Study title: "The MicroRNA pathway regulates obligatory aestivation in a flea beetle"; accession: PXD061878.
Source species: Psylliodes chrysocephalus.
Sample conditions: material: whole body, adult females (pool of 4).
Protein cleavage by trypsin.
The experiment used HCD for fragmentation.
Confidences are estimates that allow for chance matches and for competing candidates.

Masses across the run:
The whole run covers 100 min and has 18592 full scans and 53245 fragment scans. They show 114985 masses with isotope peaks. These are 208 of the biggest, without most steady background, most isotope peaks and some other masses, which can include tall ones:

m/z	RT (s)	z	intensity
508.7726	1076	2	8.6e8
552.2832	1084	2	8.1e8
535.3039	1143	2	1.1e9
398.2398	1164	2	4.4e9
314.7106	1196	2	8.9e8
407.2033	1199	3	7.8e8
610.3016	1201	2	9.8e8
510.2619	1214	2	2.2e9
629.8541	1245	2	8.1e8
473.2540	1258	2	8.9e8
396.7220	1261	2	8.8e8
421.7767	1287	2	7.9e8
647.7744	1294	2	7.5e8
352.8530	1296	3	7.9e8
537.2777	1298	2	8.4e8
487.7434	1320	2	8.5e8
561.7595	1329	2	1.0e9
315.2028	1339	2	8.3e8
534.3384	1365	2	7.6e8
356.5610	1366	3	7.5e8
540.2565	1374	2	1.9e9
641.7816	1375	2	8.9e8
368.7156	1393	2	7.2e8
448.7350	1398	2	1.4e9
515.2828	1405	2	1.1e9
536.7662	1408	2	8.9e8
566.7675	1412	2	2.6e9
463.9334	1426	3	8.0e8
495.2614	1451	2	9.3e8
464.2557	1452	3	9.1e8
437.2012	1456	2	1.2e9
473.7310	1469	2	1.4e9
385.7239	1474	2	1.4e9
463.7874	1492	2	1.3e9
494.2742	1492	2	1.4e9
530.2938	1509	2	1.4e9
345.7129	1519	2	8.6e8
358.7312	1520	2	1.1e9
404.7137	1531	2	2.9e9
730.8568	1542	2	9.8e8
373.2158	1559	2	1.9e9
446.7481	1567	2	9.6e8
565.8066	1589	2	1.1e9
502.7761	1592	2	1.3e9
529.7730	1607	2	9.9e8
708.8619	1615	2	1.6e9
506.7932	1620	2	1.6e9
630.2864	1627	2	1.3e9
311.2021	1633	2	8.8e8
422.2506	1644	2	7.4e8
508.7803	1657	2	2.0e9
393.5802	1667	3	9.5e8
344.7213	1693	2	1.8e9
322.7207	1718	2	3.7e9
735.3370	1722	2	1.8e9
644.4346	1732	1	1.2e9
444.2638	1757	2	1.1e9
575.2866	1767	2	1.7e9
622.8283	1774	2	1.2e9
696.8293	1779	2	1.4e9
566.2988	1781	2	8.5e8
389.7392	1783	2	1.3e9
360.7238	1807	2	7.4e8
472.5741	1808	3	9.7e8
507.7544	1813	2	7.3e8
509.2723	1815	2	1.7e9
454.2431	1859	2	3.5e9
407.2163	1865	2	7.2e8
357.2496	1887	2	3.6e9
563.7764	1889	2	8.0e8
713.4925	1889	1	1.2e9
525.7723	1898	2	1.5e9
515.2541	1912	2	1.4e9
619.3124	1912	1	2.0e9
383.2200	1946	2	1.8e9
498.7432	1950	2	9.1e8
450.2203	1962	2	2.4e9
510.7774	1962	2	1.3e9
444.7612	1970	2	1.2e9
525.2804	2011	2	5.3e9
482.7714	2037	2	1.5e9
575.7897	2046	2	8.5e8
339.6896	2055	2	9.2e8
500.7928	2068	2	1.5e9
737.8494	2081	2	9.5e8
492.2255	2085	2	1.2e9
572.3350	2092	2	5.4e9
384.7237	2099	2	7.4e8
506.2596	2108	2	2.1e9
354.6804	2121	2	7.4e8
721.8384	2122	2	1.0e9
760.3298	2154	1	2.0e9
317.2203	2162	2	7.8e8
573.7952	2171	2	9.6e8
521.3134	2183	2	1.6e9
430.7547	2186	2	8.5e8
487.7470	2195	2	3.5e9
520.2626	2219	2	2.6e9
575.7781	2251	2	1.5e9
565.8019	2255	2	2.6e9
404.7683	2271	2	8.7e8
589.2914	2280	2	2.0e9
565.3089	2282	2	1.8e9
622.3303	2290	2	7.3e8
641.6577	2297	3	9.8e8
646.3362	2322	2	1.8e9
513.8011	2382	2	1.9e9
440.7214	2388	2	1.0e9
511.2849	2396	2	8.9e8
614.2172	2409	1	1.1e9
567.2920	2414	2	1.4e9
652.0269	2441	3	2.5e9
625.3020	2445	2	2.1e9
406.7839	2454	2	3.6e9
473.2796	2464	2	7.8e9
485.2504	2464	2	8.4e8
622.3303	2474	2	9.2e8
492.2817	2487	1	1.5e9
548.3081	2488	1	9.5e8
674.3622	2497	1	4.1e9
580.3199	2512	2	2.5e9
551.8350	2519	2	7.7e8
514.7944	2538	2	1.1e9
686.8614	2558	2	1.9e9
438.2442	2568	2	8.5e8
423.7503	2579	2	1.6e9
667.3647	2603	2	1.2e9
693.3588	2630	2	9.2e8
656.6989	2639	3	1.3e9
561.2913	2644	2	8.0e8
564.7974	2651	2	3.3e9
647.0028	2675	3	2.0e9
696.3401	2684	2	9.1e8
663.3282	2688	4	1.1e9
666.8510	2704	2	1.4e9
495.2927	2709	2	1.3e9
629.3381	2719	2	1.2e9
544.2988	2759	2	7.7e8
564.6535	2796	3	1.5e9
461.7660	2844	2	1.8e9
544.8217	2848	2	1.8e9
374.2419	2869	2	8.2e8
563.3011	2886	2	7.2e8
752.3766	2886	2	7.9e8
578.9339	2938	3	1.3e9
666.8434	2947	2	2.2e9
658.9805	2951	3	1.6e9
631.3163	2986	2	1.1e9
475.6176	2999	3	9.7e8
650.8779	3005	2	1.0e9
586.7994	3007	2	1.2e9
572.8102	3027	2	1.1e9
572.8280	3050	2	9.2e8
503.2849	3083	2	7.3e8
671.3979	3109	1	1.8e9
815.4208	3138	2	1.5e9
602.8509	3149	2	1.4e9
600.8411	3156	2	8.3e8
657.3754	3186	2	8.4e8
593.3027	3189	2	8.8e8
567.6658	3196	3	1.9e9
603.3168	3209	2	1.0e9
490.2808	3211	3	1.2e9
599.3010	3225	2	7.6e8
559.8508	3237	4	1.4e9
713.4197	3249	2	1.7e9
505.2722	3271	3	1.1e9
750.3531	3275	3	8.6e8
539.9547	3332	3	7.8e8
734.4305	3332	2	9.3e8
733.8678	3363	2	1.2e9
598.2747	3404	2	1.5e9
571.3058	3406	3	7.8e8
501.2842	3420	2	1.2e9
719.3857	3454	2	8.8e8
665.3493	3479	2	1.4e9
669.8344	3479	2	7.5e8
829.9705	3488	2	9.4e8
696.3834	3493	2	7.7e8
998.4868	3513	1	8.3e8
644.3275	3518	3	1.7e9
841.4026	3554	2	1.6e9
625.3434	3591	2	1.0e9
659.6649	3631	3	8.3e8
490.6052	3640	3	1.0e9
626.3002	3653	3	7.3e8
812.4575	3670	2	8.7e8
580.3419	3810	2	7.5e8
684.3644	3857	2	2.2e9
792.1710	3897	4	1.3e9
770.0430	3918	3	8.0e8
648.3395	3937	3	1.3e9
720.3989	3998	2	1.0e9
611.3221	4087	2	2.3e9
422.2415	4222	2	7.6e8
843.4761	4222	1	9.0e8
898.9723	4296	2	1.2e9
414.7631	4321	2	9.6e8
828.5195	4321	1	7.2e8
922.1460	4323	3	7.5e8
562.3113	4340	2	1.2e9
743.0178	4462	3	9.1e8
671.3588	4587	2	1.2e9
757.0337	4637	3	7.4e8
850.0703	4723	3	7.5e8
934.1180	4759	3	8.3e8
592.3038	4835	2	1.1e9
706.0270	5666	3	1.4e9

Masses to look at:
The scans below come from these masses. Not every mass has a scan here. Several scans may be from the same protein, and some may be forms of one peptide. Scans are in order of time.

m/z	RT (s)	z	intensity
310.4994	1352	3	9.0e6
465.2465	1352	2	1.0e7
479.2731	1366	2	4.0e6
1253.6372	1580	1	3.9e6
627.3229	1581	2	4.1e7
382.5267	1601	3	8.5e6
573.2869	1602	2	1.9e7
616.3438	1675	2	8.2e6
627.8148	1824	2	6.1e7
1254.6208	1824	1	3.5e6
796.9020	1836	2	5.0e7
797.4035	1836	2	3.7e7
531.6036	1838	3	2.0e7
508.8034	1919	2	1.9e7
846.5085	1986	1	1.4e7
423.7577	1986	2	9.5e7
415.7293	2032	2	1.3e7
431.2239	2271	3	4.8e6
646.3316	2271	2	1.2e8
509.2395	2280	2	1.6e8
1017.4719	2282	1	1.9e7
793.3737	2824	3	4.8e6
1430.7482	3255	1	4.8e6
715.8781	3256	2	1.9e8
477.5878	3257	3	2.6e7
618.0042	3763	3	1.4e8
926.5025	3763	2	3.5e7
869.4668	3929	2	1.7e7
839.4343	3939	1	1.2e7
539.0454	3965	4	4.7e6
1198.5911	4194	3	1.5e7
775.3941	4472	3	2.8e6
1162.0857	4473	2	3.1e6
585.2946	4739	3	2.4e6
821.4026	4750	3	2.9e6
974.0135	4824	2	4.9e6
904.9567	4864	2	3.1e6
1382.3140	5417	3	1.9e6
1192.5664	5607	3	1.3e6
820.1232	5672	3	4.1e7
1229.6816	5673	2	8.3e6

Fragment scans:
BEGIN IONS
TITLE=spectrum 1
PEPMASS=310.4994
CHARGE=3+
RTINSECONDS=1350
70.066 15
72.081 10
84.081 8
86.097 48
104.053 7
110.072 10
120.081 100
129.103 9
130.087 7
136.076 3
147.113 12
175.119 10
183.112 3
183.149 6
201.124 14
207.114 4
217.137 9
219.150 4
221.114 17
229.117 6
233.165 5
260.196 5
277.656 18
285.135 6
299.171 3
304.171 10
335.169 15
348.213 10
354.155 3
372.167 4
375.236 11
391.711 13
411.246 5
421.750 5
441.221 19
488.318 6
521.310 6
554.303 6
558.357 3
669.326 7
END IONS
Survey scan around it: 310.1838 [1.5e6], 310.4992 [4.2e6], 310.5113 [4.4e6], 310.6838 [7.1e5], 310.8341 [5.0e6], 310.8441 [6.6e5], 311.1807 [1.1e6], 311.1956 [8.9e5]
Matched peaks: 86.097 is imm(L/I), 110.072 is imm(H), 120.081 is imm(F), 175.119 is y1, 201.124 is int. LD-28, 221.114 is y3(2+), 229.117 is int. LD, 233.165 is a2, 277.656 is y4(2+), 335.169 is y5(2+), 391.711 is y6(2+), 441.221 is y3, 554.303 is y4, 669.326 is y5
Candidates, best first:
#1 FLDIHER (prob. 99%)
Source protein: Mitochondrial import inner membrane translocase subunit (PSYICH_LOCUS7925, A0A9P0GFC9)

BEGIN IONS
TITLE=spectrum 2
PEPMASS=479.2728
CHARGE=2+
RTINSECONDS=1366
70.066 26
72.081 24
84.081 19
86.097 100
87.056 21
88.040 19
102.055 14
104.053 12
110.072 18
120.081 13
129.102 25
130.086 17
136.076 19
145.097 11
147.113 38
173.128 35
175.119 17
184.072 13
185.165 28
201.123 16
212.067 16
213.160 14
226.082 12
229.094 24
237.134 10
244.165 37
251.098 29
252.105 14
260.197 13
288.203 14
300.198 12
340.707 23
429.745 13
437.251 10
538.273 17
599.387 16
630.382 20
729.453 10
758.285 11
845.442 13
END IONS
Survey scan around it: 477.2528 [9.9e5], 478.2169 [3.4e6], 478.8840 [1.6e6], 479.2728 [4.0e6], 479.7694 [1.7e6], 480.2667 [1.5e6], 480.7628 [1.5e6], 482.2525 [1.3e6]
Matched peaks: 72.081 is imm(V), 84.081 is imm(K-17), 86.097 is imm(L/I), 87.056 is a1, 102.055 is imm(E), 129.102 is y1-18, 130.086 is y1-17, 147.113 is y1, 212.067 is b2-17, 229.094 is b2, 260.197 is y2, 630.382 is y5, 729.453 is y6
Candidates, best first:
#1 NNVEQIIK (prob. 99%)
Source protein: Vitellogenin domain-containing protein (PSYICH_LOCUS9674, A0A9P0D1N7)

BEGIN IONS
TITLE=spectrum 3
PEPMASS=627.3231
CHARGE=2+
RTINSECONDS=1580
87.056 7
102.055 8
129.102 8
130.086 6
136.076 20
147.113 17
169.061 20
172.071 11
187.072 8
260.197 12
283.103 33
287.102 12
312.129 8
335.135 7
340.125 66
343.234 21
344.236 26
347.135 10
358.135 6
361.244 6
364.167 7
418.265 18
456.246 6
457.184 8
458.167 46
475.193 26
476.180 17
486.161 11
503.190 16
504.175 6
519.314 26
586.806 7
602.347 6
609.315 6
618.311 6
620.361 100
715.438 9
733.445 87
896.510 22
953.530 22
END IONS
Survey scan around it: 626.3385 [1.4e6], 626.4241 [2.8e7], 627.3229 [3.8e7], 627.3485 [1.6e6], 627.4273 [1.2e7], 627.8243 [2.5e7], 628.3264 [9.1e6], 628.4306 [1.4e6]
Matched peaks: 87.056 is imm(N), 102.055 is a1, 129.102 is y1-18, 130.086 is y1-17, 136.076 is imm(Y), 147.113 is y1, 169.061 is b2-18, 172.071 is int. GN, 187.072 is b2, 260.197 is y2, 283.103 is b3-18, 335.135 is int. NGY, 340.125 is b4-18, 343.234 is y3-18, 358.135 is b4, 361.244 is y3, 418.265 is y4, 503.190 is b5-18, 504.175 is b5-17, 519.314 is y5, 602.347 is y6-18, 618.311 is precursor-18(2+), 620.361 is y6, 715.438 is y7-18, 733.445 is y7, 896.510 is y8, 953.530 is y9
Candidates, best first:
#1 EGNGYITTGTLK (prob. 99%)
Source protein: EF-hand domain-containing protein (PSYICH_LOCUS7317, A0A9P0CXV4)

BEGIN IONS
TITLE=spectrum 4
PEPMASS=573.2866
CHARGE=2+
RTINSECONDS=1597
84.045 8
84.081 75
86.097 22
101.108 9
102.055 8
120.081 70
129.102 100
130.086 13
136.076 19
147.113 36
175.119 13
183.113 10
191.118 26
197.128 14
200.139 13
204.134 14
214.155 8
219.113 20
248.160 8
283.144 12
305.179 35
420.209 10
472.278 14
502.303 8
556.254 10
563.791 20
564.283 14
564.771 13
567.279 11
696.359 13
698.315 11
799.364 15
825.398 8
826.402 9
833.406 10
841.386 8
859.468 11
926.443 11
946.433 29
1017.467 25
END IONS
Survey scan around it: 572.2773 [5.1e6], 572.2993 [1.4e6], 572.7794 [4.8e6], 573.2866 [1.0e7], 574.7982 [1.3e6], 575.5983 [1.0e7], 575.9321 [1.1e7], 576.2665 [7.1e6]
Matched peaks: 84.081 is imm(K-17), 101.108 is a1, 120.081 is imm(F), 129.102 is y1-18, 130.086 is y1-17, 147.113 is y1, 183.113 is b2-17, 191.118 is int. AF-28, 200.139 is b2, 204.134 is y2, 219.113 is int. AF, 305.179 is y3, 420.209 is y4, 564.283 is precursor-18(2+), 564.771 is precursor-17(2+), 567.279 is y5, 698.315 is y6, 799.364 is y7, 841.386 is b7, 946.433 is y8, 1017.467 is y9
Candidates, best first:
#1 KAFTMFDTGK (prob. 99%)
Source protein: EF-hand domain-containing protein (PSYICH_LOCUS7317, A0A9P0CXV4)

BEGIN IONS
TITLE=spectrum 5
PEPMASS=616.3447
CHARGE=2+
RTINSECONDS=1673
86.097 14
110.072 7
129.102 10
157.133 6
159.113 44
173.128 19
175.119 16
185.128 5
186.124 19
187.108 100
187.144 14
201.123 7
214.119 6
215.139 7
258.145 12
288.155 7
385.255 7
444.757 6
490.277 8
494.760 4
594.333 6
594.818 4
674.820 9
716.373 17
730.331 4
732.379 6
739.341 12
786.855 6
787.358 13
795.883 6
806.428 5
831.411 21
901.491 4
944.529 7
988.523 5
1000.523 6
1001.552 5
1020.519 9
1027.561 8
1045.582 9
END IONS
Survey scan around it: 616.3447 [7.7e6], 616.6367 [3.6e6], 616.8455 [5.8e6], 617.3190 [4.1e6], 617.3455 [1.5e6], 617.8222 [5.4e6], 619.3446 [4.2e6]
Matched peaks: 86.097 is imm(L/I), 175.119 is y1, 187.144 is a2, 215.139 is b2, 385.255 is y3, 444.757 is y7(2+), 1000.523 is y8-17
Candidates, best first:
#1 TIEAFREPLR (prob. 90%)
Source protein: Phosphoglycerate kinase (PSYICH_LOCUS11783, A0A9P0D9P9)

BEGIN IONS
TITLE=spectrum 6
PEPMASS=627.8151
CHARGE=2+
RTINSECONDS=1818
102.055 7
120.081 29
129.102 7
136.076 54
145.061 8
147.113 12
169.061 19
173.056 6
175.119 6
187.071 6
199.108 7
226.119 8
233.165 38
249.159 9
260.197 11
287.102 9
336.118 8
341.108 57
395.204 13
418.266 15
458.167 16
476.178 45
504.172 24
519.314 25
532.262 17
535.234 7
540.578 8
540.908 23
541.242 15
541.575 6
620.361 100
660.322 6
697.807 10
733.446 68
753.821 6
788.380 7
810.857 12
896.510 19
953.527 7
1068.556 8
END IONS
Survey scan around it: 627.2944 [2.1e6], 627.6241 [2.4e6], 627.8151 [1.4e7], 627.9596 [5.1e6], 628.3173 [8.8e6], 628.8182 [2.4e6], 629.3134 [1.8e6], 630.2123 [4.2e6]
Relative to scan 3, the neutral mass is about 0.98 Da heavier. Shared peaks include scan 3's y1, y2, y4, y5, y6, y7, y8 and y9.
Matched peaks: 102.055 is a1, 129.102 is y1-18, 136.076 is imm(Y), 145.061 is int. GN[Deamidated]-28, 147.113 is y1, 169.061 is b2-18, 173.056 is int. GN[Deamidated], 187.071 is b2, 260.197 is y2, 336.118 is int. N[Deamidated]GY, 341.108 is b4-18, 418.266 is y4, 504.172 is b5-18, 519.314 is y5, 620.361 is y6, 733.446 is y7, 896.510 is y8, 953.527 is y9, 1068.556 is y10
Candidates, best first:
#1 EGN[Deamidated]GYITTGTLK (prob. 99%)
Source protein: EF-hand domain-containing protein (PSYICH_LOCUS7317, A0A9P0CXV4)

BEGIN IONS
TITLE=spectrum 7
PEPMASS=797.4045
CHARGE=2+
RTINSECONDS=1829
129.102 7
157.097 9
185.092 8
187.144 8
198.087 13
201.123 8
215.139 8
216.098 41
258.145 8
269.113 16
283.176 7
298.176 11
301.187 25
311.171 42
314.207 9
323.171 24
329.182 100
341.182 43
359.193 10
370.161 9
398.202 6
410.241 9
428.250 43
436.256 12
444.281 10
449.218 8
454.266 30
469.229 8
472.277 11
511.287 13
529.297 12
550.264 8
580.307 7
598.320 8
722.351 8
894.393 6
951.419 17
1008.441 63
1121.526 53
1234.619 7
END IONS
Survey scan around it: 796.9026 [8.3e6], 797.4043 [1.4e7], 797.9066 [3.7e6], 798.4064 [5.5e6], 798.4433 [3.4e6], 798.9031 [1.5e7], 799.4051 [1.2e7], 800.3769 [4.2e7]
Matched peaks: 129.102 is a2, 157.097 is b2, 201.123 is y2-17, 258.145 is b3, 341.182 is b4-18, 359.193 is b4, 444.281 is a5, 449.218 is y4, 454.266 is b5-18, 472.277 is b5, 550.264 is y5, 722.351 is y7, 894.393 is y9, 951.419 is y10, 1008.441 is y11, 1121.526 is y12, 1234.619 is y13
Candidates, best first:
#1 GVTTIIGGGDTATC[Carbamidomethyl]AAK at M+1 (prob. 99%)
Source protein: Phosphoglycerate kinase (PSYICH_LOCUS11783, A0A9P0D9P9)

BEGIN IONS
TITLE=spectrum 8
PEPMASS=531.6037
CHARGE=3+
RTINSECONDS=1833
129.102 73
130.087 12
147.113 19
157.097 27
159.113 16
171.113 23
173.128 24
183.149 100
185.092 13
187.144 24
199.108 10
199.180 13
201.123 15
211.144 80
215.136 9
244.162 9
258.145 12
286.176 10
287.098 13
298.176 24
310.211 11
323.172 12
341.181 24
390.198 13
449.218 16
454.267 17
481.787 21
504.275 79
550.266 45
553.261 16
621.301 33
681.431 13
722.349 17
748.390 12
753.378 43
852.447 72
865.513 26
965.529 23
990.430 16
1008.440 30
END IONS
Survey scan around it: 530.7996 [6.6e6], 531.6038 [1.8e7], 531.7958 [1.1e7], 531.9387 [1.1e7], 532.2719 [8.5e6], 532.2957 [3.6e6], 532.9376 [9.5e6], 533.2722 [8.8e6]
Matched peaks: 129.102 is a2, 130.087 is y1-17, 147.113 is y1, 157.097 is b2, 201.123 is y2-17, 258.145 is b3, 287.098 is int. GGGD, 341.181 is b4-18, 449.218 is y4, 454.267 is b5-18, 550.266 is y5, 621.301 is y6, 722.349 is y7, 990.430 is y11-18, 1008.440 is y11
Candidates, best first:
#1 GVTTIIGGGDTATC[Carbamidomethyl]AAK (prob. 99%)
Source protein: Phosphoglycerate kinase (PSYICH_LOCUS11783, A0A9P0D9P9)

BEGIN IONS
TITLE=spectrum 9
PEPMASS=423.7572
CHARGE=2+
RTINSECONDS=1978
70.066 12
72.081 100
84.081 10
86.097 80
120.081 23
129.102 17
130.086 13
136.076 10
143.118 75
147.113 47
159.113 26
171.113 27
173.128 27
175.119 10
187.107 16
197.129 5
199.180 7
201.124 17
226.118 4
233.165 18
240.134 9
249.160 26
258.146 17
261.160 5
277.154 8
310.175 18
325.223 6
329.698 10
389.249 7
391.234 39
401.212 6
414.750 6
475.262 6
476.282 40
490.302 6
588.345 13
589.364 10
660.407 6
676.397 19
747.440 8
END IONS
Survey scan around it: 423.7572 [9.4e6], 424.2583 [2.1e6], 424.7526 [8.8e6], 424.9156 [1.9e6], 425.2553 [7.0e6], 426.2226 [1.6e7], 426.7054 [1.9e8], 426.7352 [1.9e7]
Matched peaks: 86.097 is imm(L/I), 143.118 is a2, 171.113 is b2, 175.119 is y1, 240.134 is b3-18, 258.146 is b3, 329.698 is y6-18(2+), 389.249 is y3, 414.750 is precursor-18(2+), 476.282 is y4, 589.364 is y5, 676.397 is y6
Candidates, best first:
#1 GLSISLTR (prob. 85%)
#2 anything else (prob. 15%)
Source protein: Vitellogenin domain-containing protein (PSYICH_LOCUS9674, A0A9P0D1N7)

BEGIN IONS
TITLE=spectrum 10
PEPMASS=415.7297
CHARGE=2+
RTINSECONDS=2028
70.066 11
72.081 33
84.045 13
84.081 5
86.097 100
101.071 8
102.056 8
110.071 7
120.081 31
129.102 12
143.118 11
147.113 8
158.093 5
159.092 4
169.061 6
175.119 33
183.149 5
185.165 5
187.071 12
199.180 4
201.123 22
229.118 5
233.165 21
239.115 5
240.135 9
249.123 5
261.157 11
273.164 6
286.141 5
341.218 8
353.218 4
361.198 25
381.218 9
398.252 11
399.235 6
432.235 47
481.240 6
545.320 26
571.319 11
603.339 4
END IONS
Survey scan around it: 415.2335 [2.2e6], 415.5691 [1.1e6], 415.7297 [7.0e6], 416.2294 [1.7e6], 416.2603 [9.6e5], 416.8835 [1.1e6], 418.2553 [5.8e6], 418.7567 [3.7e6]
Matched peaks: 72.081 is imm(V), 84.045 is imm(E-18), 86.097 is imm(L/I), 102.056 is a1, 158.093 is y1-17, 159.092 is imm(W), 169.061 is b2-18, 175.119 is y1, 187.071 is b2, 273.164 is y4(2+), 286.141 is b3, 341.218 is int. GVLA, 361.198 is y2, 381.218 is b4-18, 432.235 is y3, 545.320 is y4
Candidates, best first:
#1 EGVLAWR (prob. 99%)
Source protein: Vitellogenin domain-containing protein (PSYICH_LOCUS9674, A0A9P0D1N7)

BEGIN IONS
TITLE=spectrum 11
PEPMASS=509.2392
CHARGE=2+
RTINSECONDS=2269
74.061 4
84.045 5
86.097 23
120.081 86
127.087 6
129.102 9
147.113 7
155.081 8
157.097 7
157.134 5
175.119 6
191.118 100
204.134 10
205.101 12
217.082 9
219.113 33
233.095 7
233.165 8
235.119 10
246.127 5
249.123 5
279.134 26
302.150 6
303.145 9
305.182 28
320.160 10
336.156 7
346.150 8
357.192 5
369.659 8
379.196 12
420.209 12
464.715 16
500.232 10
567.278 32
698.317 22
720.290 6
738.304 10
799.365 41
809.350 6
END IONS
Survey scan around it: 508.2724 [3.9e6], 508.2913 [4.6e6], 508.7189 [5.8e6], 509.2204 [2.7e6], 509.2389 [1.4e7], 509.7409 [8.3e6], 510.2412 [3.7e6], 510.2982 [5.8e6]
Compared with scan 4, this peptide measures about 128.09 Da lighter. The peaks in common include scan 4's y1, y2, y3, y4, y5, y6 and y7.
Matched peaks: 74.061 is imm(T), 120.081 is imm(F), 129.102 is y1-18, 147.113 is y1, 191.118 is a2, 204.134 is y2, 205.101 is int. TM-28, 217.082 is int. DT, 219.113 is b2, 233.095 is int. TM, 249.123 is int. FT, 302.150 is b3-18, 305.182 is y3, 320.160 is b3, 420.209 is y4, 464.715 is y8-18(2+), 500.232 is precursor-18(2+), 567.278 is y5, 698.317 is y6, 799.365 is y7
Candidates, best first:
#1 AFTMFDTGK (prob. 99%)
Source protein: EF-hand domain-containing protein (PSYICH_LOCUS7317, A0A9P0CXV4)

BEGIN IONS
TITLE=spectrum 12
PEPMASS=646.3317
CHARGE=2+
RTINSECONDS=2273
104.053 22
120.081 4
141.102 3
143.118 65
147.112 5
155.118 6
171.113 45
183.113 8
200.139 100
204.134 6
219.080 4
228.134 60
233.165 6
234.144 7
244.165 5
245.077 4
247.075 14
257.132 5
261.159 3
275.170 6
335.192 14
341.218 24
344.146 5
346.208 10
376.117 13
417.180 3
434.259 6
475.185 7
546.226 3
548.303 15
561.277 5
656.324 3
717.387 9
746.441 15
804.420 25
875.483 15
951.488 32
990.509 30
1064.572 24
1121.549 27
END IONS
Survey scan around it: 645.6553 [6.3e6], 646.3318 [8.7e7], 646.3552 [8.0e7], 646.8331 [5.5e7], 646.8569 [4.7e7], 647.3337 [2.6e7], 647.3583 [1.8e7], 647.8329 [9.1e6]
Matched peaks: 104.053 is imm(M), 143.118 is a2, 147.112 is y1, 171.113 is b2, 219.080 is int. MD-28, 234.144 is y2, 245.077 is int. DE, 247.075 is int. MD, 335.192 is y3, 344.146 is int. DEV, 376.117 is int. MDE, 417.180 is b4, 434.259 is y4, 475.185 is int. VMDE, 546.226 is b5, 548.303 is y5, 561.277 is y10(2+), 746.441 is y7, 875.483 is y8, 990.509 is y9, 1121.549 is y10
Candidates, best first:
#1 AVMDEVVNVTSK (prob. 99%)
Source protein: Phosphoglycerate kinase (PSYICH_LOCUS11783, A0A9P0D9P9)

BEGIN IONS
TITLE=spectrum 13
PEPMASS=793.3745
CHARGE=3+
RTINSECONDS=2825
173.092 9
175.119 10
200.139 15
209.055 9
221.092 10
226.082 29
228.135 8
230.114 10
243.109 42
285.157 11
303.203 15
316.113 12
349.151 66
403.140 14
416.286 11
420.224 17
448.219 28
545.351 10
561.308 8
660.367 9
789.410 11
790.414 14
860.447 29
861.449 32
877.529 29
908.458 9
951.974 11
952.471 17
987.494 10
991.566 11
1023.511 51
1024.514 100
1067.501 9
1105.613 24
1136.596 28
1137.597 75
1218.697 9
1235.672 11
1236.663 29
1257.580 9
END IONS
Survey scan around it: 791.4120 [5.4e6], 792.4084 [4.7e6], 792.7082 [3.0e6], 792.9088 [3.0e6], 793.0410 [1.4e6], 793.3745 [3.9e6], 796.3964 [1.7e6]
Matched peaks: 226.082 is b2-17, 243.109 is b2, 303.203 is y3, 403.140 is b3, 416.286 is y4, 877.529 is y8, 908.458 is y16(2+), 951.974 is y17(2+), 952.471 is y17(2+) 13C, 987.494 is y18(2+), 991.566 is y9, 1067.501 is y19(2+), 1105.613 is y10, 1218.697 is y11
Candidates, best first:
#1 NQC[Carbamidomethyl]ASGDFDYINNPNHILGVK at M+2 (prob. 99%)
Source protein: Vitellogenin domain-containing protein (PSYICH_LOCUS9674, A0A9P0D1N7)

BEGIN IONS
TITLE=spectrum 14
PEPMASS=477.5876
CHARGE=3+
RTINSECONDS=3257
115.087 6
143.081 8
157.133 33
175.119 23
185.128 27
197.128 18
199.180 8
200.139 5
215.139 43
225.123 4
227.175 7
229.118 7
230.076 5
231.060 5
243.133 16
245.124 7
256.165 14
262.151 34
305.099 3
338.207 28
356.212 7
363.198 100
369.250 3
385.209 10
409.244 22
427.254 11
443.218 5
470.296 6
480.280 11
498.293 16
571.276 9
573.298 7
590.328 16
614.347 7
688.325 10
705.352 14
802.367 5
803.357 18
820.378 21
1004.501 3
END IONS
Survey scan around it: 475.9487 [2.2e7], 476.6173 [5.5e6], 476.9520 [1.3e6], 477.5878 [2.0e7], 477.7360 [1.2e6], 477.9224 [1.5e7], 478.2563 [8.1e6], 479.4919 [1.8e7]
Matched peaks: 115.087 is int. AA-28, 143.081 is int. AA, 157.133 is int. LA-28, 175.119 is y1, 185.128 is int. LA, 199.180 is int. IL-28, 215.139 is a2, 225.123 is b2-18, 227.175 is int. IL, 229.118 is int. LD, 230.076 is int. DN, 231.060 is int. DD, 243.133 is b2, 245.124 is y2-17, 256.165 is int. LAA, 262.151 is y2, 338.207 is b3-18, 356.212 is b3, 363.198 is y3, 369.250 is int. ILAA, 409.244 is b4-18, 427.254 is b4, 470.296 is a5, 480.280 is b5-18, 498.293 is b5, 573.298 is y5-17, 590.328 is y5, 688.325 is y6-17, 705.352 is y6, 802.367 is y7-18, 803.357 is y7-17, 820.378 is y7, 1004.501 is y9
Candidates, best first:
#1 EILAALDDNLTSR (prob. 99%)
Source protein: EF-hand domain-containing protein (PSYICH_LOCUS7317, A0A9P0CXV4)

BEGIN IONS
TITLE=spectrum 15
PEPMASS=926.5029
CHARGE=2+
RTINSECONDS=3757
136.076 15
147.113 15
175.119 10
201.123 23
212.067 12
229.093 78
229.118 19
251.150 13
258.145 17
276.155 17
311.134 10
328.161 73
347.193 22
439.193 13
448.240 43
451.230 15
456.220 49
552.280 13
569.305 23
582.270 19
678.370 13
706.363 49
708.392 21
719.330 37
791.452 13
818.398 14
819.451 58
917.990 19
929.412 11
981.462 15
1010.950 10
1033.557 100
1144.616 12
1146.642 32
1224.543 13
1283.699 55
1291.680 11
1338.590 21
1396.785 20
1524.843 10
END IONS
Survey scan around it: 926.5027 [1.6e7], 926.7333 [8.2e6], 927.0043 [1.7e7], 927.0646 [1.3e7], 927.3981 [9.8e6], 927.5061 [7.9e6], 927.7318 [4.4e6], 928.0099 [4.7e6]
Matched peaks: 147.113 is y1, 212.067 is b2-17, 229.093 is b2, 251.150 is int. IH, 258.145 is y2-18, 276.155 is y2, 311.134 is b3-17, 328.161 is b3, 347.193 is y3, 439.193 is b4-17, 448.240 is y4, 456.220 is b4, 552.280 is b5-17, 569.305 is b5, 678.370 is a6, 706.363 is b6, 708.392 is y6, 791.452 is a7, 819.451 is b7, 917.990 is precursor-17(2+), 1033.557 is y9, 1144.616 is b10, 1146.642 is y10, 1283.699 is y11, 1291.680 is b11, 1396.785 is y12, 1524.843 is y13
Candidates, best first:
#1 NNVQIHLPLDFITAEK (prob. 99%)
Source protein: Phosphoglycerate kinase (PSYICH_LOCUS11783, A0A9P0D9P9)
Likely co-fragmented peptide: VEQNDGDYGYDALNNEYVHMFER, charge 3, m/z 926.73; its peaks: 175.119 is y1, 229.118 is b2, 451.230 is y3, 582.270 is y4, 719.330 is y5, 818.398 is y6, 981.462 is y7, 1224.543 is y9, 1338.590 is y10

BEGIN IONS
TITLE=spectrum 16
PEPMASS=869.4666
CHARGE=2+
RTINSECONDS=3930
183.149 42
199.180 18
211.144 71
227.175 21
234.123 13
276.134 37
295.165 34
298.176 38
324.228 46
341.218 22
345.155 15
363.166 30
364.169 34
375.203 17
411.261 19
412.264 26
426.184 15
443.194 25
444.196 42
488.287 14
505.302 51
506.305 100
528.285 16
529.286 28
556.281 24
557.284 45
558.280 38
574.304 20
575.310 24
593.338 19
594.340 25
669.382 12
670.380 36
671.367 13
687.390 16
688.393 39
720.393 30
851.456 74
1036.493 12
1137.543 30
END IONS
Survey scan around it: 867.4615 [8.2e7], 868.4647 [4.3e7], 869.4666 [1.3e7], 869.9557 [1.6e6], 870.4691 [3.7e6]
Matched peaks: 199.180 is a2, 227.175 is b2, 341.218 is b3, 488.287 is b4, 720.393 is y6, 1036.493 is y9, 1137.543 is y10
Candidates, best first:
#1 LLNFLTSNDPAYEIK (prob. 75%)
#2 anything else (prob. 25%)
Source protein: Vitellogenin domain-containing protein (PSYICH_LOCUS9674, A0A9P0D1N7), if the peptide is right

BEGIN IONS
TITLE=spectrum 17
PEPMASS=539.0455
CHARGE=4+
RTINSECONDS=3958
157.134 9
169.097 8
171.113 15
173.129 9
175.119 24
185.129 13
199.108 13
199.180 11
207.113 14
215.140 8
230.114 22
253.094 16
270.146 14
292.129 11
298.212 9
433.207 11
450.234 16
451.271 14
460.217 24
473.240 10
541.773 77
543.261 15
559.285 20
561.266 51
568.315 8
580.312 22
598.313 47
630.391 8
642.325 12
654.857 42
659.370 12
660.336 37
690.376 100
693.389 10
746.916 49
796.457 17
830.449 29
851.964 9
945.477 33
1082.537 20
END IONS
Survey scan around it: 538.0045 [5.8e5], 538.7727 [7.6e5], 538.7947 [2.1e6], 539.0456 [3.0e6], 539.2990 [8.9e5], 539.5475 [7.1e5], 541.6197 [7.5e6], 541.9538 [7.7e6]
Matched peaks: 157.134 is int. LA-28, 169.097 is int. PA, 171.113 is a2, 175.119 is y1, 185.129 is int. LA, 199.108 is b2, 253.094 is int. HD, 270.146 is b3, 292.129 is int. YQ, 298.212 is int. LAL, 433.207 is b4, 451.271 is y3, 460.217 is int. PAYQ, 473.240 is y7(2+), 541.773 is y8(2+), 543.261 is b5-18, 559.285 is int. PAYQV, 561.266 is b5, 580.312 is y4, 598.313 is y9(2+), 642.325 is b6-18, 654.857 is y10(2+), 660.336 is b6, 690.376 is y11(2+), 693.389 is y5, 746.916 is y12(2+), 796.457 is y13(2+), 830.449 is y6, 851.964 is y14-17(2+), 945.477 is y7, 1082.537 is y8
Candidates, best first:
#1 TPAYQVLALLHDHLEYIR at M+1 (prob. 99%)
Source protein: Vitellogenin domain-containing protein (PSYICH_LOCUS9674, A0A9P0D1N7)

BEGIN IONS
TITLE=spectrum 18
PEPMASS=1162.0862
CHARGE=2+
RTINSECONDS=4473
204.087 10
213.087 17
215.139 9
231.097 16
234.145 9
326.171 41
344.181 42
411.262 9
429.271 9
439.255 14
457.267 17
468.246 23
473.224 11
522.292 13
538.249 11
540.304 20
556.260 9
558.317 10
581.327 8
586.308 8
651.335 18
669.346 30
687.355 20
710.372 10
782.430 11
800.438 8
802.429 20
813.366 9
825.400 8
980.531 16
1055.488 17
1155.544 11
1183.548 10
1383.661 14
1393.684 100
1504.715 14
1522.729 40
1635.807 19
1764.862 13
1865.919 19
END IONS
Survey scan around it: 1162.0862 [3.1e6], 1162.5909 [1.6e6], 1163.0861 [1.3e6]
Matched peaks: 213.087 is b2-18, 215.139 is int. TL, 231.097 is b2, 234.145 is y2, 326.171 is b3-18, 344.181 is b3, 429.271 is a4, 439.255 is b4-18, 457.267 is b4, 468.246 is y4, 473.224 is int. TEIE, 540.304 is b5-18, 558.317 is b5, 581.327 is y5, 669.346 is b6-18, 687.355 is b6, 710.372 is y6, 782.430 is b7-18, 800.438 is b7, 825.400 is y7, 1055.488 is y9, 1183.548 is y10, 1393.684 is y12, 1504.715 is y13-18, 1522.729 is y13, 1635.807 is y14, 1764.862 is y15, 1865.919 is y16
Candidates, best first:
#1 ETLLTEIEPIQTEDEISFSK at M+1 (prob. 99%)
Source protein: Vitellogenin domain-containing protein (PSYICH_LOCUS9674, A0A9P0D1N7)

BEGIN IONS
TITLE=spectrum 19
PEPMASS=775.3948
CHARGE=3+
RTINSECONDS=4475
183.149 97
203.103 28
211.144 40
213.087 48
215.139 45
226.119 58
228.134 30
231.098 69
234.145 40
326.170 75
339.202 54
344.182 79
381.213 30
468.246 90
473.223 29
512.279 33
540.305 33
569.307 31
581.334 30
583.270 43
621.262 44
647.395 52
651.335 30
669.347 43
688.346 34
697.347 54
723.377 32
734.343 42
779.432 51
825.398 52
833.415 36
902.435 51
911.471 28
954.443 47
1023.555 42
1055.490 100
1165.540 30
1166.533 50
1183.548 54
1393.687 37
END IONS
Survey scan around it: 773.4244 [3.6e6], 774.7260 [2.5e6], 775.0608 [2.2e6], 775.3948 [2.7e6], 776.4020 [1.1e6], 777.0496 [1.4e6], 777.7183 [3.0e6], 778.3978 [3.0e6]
Matched peaks: 183.149 is int. PI-28, 203.103 is a2, 211.144 is int. PI, 213.087 is b2-18, 215.139 is int. TL, 231.098 is b2, 234.145 is y2, 326.170 is b3-18, 339.202 is int. PIQ, 344.182 is b3, 381.213 is y3, 468.246 is y4, 473.223 is int. TEIE, 540.305 is b5-18, 581.334 is y5, 583.270 is y10-18(2+), 669.347 is b6-18, 688.346 is y12-18(2+), 697.347 is y12(2+), 825.398 is y7, 911.471 is b8-18, 954.443 is y8, 1055.490 is y9, 1165.540 is y10-18, 1166.533 is y10-17, 1183.548 is y10, 1393.687 is y12
Candidates, best first:
#1 ETLLTEIEPIQTEDEISFSK at M+2 (prob. 99%)
Source protein: Vitellogenin domain-containing protein (PSYICH_LOCUS9674, A0A9P0D1N7)

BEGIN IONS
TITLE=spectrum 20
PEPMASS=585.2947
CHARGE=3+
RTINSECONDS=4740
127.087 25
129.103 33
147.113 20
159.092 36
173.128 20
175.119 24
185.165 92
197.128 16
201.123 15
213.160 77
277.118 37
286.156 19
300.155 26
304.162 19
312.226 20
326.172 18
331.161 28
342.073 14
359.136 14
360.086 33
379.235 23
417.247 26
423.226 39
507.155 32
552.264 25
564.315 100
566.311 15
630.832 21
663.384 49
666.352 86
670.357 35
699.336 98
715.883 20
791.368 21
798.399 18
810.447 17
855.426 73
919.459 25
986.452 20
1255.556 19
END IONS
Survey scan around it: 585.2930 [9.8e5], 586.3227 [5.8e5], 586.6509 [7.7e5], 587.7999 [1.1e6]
Matched peaks: 129.103 is y1-18, 147.113 is y1, 159.092 is imm(W), 185.165 is a2, 213.160 is b2, 277.118 is int. FE, 286.156 is int. VW, 312.226 is b3, 359.136 is int. WN[Deamidated]G, 423.226 is y3, 552.264 is y4, 670.357 is b6, 699.336 is y5, 798.399 is y6, 855.426 is y7, 986.452 is y8, 1255.556 is y11
Candidates, best first:
#1 VIVWN[Deamidated]GPMGVFEFEK at M+1 (prob. 90%)
Source protein: Phosphoglycerate kinase (PSYICH_LOCUS11783, A0A9P0D9P9)

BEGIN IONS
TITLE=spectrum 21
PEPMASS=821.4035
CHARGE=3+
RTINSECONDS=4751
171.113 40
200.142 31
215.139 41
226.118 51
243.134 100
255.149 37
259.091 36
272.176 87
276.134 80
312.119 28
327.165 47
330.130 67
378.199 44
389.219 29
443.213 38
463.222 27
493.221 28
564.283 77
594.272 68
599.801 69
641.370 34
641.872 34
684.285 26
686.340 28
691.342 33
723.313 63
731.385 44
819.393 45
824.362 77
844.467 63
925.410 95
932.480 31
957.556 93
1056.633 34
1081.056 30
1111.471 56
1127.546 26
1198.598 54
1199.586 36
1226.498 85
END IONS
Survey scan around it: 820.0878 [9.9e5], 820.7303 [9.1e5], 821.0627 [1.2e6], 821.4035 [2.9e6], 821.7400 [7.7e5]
Matched peaks: 171.113 is b2, 327.165 is b4-18, 378.199 is y4, 389.219 is int. LFQ, 493.221 is y5, 594.272 is y6, 723.313 is y7, 824.362 is y8, 925.410 is y9, 1111.471 is y11, 1226.498 is y12
Candidates, best first:
#1 GISSLFQFQLLDGETTETDSSGK at M+2 (prob. 90%)
Source protein: Vitellogenin domain-containing protein (PSYICH_LOCUS9674, A0A9P0D1N7)

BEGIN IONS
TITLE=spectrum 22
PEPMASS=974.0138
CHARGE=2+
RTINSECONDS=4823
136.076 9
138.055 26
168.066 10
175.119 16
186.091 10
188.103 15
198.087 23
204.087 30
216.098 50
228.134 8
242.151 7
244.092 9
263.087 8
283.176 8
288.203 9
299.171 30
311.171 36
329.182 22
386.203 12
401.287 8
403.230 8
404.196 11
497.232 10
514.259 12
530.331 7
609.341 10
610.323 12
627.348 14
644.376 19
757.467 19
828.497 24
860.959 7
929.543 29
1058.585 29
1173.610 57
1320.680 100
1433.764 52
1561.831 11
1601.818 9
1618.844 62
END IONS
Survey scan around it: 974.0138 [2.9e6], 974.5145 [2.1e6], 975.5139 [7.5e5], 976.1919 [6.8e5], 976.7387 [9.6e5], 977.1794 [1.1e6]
Matched peaks: 175.119 is y1, 188.103 is a2, 198.087 is b2-18, 216.098 is b2, 228.134 is int. LN, 242.151 is int. QL, 244.092 is int. NE, 288.203 is y2, 299.171 is int. IGQ, 311.171 is b3-18, 329.182 is b3, 386.203 is b4, 401.287 is y3, 497.232 is b5-17, 514.259 is b5, 530.331 is y4, 609.341 is b6-18, 610.323 is b6-17, 627.348 is b6, 644.376 is y5, 828.497 is y7, 929.543 is y8, 1058.585 is y9, 1173.610 is y10, 1320.680 is y11, 1433.764 is y12, 1561.831 is y13, 1601.818 is y14-17, 1618.844 is y14
Candidates, best first:
#1 NTIGQLFDETALNELIR (prob. 99%)
Source protein: EF-hand domain-containing protein (PSYICH_LOCUS7317, A0A9P0CXV4)

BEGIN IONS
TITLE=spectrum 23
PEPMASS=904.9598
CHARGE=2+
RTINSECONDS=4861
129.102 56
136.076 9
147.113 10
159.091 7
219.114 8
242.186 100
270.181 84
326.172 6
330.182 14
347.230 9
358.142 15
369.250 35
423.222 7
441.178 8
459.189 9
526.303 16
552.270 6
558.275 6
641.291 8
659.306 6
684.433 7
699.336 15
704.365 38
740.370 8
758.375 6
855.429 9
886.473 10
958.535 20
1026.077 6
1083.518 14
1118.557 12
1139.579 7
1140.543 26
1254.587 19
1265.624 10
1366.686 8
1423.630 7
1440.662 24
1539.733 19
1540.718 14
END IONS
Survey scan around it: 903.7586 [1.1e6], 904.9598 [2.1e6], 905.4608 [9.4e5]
Matched peaks: 129.102 is a1, 147.113 is y1, 159.091 is imm(W), 242.186 is a2, 270.181 is b2, 369.250 is b3, 423.222 is y3, 552.270 is y4, 699.336 is y5, 855.429 is y7, 1083.518 is y9, 1140.543 is y10, 1254.587 is y11, 1423.630 is y12-17, 1440.662 is y12, 1539.733 is y13
Candidates, best first:
#1 [Carbamidomethyl]-VIVWNGPMGVFEFEK (prob. 70%)
#2 anything else (prob. 30%)
Source protein: Phosphoglycerate kinase (PSYICH_LOCUS11783, A0A9P0D9P9), if the peptide is right

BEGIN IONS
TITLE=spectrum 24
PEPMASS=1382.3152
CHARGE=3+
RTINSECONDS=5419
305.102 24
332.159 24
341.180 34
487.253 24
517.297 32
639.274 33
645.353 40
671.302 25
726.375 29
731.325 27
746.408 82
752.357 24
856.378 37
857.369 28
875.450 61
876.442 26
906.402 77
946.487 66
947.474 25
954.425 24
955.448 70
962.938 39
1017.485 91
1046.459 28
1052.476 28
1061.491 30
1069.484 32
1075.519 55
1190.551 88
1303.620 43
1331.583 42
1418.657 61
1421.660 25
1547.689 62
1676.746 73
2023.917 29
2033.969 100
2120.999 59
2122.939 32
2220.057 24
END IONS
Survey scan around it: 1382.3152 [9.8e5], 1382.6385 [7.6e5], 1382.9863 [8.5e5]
Matched peaks: 332.159 is int. SPF, 341.180 is int. PDK, 487.253 is int. PFLE, 517.297 is y4, 645.353 is y5, 671.302 is b6, 731.325 is int. PFLEED, 746.408 is y6, 856.378 is b8, 875.450 is y7, 906.402 is b16(2+), 946.487 is y8, 954.425 is b17-17(2+), 955.448 is b9, 962.938 is b17(2+), 1017.485 is y17(2+), 1052.476 is b10-17, 1069.484 is b10, 1075.519 is y9, 1190.551 is y10, 1303.620 is y11, 1331.583 is b12, 1418.657 is y12, 1547.689 is y13, 1676.746 is y14, 2023.917 is b18, 2033.969 is y17, 2120.999 is y18, 2220.057 is y19
Candidates, best first:
#1 NDPDKTGQVNFDGFFEIVSPFLEEDLDEAETQQELK at M+1 (prob. 99%)
Source protein: EF-hand domain-containing protein (PSYICH_LOCUS7317, A0A9P0CXV4)

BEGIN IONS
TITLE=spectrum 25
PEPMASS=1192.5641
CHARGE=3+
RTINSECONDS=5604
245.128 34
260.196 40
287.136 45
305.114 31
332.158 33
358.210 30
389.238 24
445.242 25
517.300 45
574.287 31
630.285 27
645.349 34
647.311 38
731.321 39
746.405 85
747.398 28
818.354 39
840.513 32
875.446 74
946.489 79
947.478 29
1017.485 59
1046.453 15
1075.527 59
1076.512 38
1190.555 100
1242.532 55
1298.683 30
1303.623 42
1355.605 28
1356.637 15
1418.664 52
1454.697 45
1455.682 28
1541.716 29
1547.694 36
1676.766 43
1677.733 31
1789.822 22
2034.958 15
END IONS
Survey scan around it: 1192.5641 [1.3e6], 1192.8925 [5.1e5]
Matched peaks: 245.128 is int. PF, 260.196 is y2, 287.136 is b3, 332.158 is int. SPF, 358.210 is int. PFL, 389.238 is y3, 445.242 is int. SPFL, 517.300 is y4, 630.285 is b6-17, 645.349 is y5, 647.311 is b6, 731.321 is int. PFLEED, 746.405 is y6, 875.446 is y7, 946.489 is y8, 1017.485 is y17(2+), 1075.527 is y9, 1190.555 is y10, 1242.532 is b11, 1303.623 is y11, 1355.605 is b12, 1418.664 is y12, 1454.697 is b13, 1455.682 is y25-18(2+), 1541.716 is b14, 1547.694 is y13, 1676.766 is y14, 1789.822 is y15
Candidates, best first:
#1 TGQVNFDGFFEIVSPFLEEDLDEAETQQELK at M+1 (prob. 99%)
Source protein: EF-hand domain-containing protein (PSYICH_LOCUS7317, A0A9P0CXV4)

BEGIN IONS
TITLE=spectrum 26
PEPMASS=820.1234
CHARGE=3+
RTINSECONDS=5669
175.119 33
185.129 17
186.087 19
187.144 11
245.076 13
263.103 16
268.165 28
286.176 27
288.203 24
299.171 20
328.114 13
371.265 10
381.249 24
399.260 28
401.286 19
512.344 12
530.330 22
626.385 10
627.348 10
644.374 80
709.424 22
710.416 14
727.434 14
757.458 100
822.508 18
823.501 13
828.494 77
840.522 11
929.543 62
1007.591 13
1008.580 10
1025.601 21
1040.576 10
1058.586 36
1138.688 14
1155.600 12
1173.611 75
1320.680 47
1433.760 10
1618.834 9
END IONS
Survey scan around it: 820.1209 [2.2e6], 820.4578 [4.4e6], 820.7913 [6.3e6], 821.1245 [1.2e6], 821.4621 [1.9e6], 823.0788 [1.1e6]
Against scan 22, this peptide measures about 511.34 Da heavier. The peaks in common include scan 22's y5, y7, y8, y9, y10, y11, y12 and y14. Moved by the same mass: that scan's b2 to 727.434 (b7 here), b3 to 840.522 (b8 here), b5 to 1025.601 (b10 here), b6 to 1138.688 (b11 here).
Matched peaks: 175.119 is y1, 185.129 is b2, 186.087 is int. GQ, 245.076 is int. DE, 263.103 is int. FD, 268.165 is b3-18, 286.176 is b3, 288.203 is y2, 299.171 is int. IGQ, 371.265 is a4, 381.249 is b4-18, 399.260 is b4, 401.286 is y3, 512.344 is b5, 530.330 is y4, 626.385 is b6, 627.348 is y5-17, 644.374 is y5, 709.424 is b7-18, 727.434 is b7, 757.458 is y6, 822.508 is b8-18, 828.494 is y7, 840.522 is b8, 929.543 is y8, 1007.591 is b10-18, 1008.580 is b10-17, 1025.601 is b10, 1040.576 is y9-18, 1058.586 is y9, 1138.688 is b11, 1155.600 is y10-18, 1173.611 is y10, 1320.680 is y11, 1433.760 is y12, 1618.834 is y14
Candidates, best first:
#1 IATILNTIGQLFDETALNELIR (prob. 99%)
Source protein: EF-hand domain-containing protein (PSYICH_LOCUS7317, A0A9P0CXV4)

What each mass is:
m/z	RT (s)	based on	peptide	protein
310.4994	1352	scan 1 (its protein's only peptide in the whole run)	FLDIHER	Mitochondrial import inner membrane translocase subunit (A0A9P0GFC9) (rests on one peptide)
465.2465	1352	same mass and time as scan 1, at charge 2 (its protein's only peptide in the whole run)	FLDIHER	Mitochondrial import inner membrane translocase subunit (A0A9P0GFC9) (rests on one peptide)
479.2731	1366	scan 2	NNVEQIIK	Vitellogenin domain-containing protein (A0A9P0D1N7)
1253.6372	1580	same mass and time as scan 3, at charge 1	EGNGYITTGTLK	EF-hand domain-containing protein (A0A9P0CXV4)
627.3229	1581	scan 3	EGNGYITTGTLK	EF-hand domain-containing protein (A0A9P0CXV4)
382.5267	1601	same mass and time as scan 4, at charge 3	KAFTMFDTGK	EF-hand domain-containing protein (A0A9P0CXV4)
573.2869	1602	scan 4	KAFTMFDTGK	EF-hand domain-containing protein (A0A9P0CXV4)
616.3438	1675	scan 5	TIEAFREPLR	Phosphoglycerate kinase (A0A9P0D9P9)
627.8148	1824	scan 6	EGN[Deamidated]GYITTGTLK	EF-hand domain-containing protein (A0A9P0CXV4)
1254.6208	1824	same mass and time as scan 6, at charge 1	EGN[Deamidated]GYITTGTLK	EF-hand domain-containing protein (A0A9P0CXV4)
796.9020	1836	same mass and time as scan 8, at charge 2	GVTTIIGGGDTATC[Carbamidomethyl]AAK	Phosphoglycerate kinase (A0A9P0D9P9)
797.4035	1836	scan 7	GVTTIIGGGDTATC[Carbamidomethyl]AAK at M+1	Phosphoglycerate kinase (A0A9P0D9P9)
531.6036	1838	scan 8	GVTTIIGGGDTATC[Carbamidomethyl]AAK	Phosphoglycerate kinase (A0A9P0D9P9)
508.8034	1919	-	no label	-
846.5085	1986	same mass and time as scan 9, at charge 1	GLSISLTR	Vitellogenin domain-containing protein (A0A9P0D1N7)
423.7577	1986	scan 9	GLSISLTR	Vitellogenin domain-containing protein (A0A9P0D1N7)
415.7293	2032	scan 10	EGVLAWR	Vitellogenin domain-containing protein (A0A9P0D1N7)
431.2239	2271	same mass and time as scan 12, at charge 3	AVMDEVVNVTSK	Phosphoglycerate kinase (A0A9P0D9P9)
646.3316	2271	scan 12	AVMDEVVNVTSK	Phosphoglycerate kinase (A0A9P0D9P9)
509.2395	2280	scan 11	AFTMFDTGK	EF-hand domain-containing protein (A0A9P0CXV4)
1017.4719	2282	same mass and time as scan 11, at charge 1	AFTMFDTGK	EF-hand domain-containing protein (A0A9P0CXV4)
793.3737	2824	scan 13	NQC[Carbamidomethyl]ASGDFDYINNPNHILGVK at M+2	Vitellogenin domain-containing protein (A0A9P0D1N7)
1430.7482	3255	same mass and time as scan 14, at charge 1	EILAALDDNLTSR	EF-hand domain-containing protein (A0A9P0CXV4)
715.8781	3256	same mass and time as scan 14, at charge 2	EILAALDDNLTSR	EF-hand domain-containing protein (A0A9P0CXV4)
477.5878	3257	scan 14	EILAALDDNLTSR	EF-hand domain-containing protein (A0A9P0CXV4)
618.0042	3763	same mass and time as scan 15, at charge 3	NNVQIHLPLDFITAEK	Phosphoglycerate kinase (A0A9P0D9P9)
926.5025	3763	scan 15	NNVQIHLPLDFITAEK	Phosphoglycerate kinase (A0A9P0D9P9)
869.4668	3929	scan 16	LLNFLTSNDPAYEIK (uncertain)	Vitellogenin domain-containing protein (A0A9P0D1N7), if the peptide is right
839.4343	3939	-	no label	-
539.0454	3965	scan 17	TPAYQVLALLHDHLEYIR at M+1	Vitellogenin domain-containing protein (A0A9P0D1N7)
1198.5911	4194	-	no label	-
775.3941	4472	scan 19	ETLLTEIEPIQTEDEISFSK at M+2	Vitellogenin domain-containing protein (A0A9P0D1N7)
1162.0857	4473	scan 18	ETLLTEIEPIQTEDEISFSK at M+1	Vitellogenin domain-containing protein (A0A9P0D1N7)
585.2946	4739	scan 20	VIVWN[Deamidated]GPMGVFEFEK at M+1	Phosphoglycerate kinase (A0A9P0D9P9)
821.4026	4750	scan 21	GISSLFQFQLLDGETTETDSSGK at M+2	Vitellogenin domain-containing protein (A0A9P0D1N7)
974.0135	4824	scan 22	NTIGQLFDETALNELIR	EF-hand domain-containing protein (A0A9P0CXV4)
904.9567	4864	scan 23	[Carbamidomethyl]-VIVWNGPMGVFEFEK (uncertain)	Phosphoglycerate kinase (A0A9P0D9P9), if the peptide is right
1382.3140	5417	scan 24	NDPDKTGQVNFDGFFEIVSPFLEEDLDEAETQQELK at M+1	EF-hand domain-containing protein (A0A9P0CXV4)
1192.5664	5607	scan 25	TGQVNFDGFFEIVSPFLEEDLDEAETQQELK at M+1	EF-hand domain-containing protein (A0A9P0CXV4)
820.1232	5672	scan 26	IATILNTIGQLFDETALNELIR	EF-hand domain-containing protein (A0A9P0CXV4)
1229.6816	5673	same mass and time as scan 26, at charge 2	IATILNTIGQLFDETALNELIR	EF-hand domain-containing protein (A0A9P0CXV4)

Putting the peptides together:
- Scans 2, 9, 10, 13, 17, 18, 19 and 21: 7 peptides of Vitellogenin domain-containing protein (PSYICH_LOCUS9674, A0A9P0D1N7). These scans cover residues 154-176, 194-214, 295-314, 509-515, 602-609, 624-631 and 739-756 of its 897 residues. Scan 16 may belong here too.
- Scans 3, 4, 6, 11, 14, 22, 24, 25 and 26: 8 peptides of EF-hand domain-containing protein (PSYICH_LOCUS7317, A0A9P0CXV4). These scans cover residues 13-22, 31-52, 54-89 and 98-122 of its 165 residues.
- Scans 5, 7, 8, 12, 15 and 20: 5 peptides of Phosphoglycerate kinase (PSYICH_LOCUS11783, A0A9P0D9P9). These scans cover residues 303-318, 347-356, 360-374 and 381-409 of its 444 residues. Scan 23 may belong here too.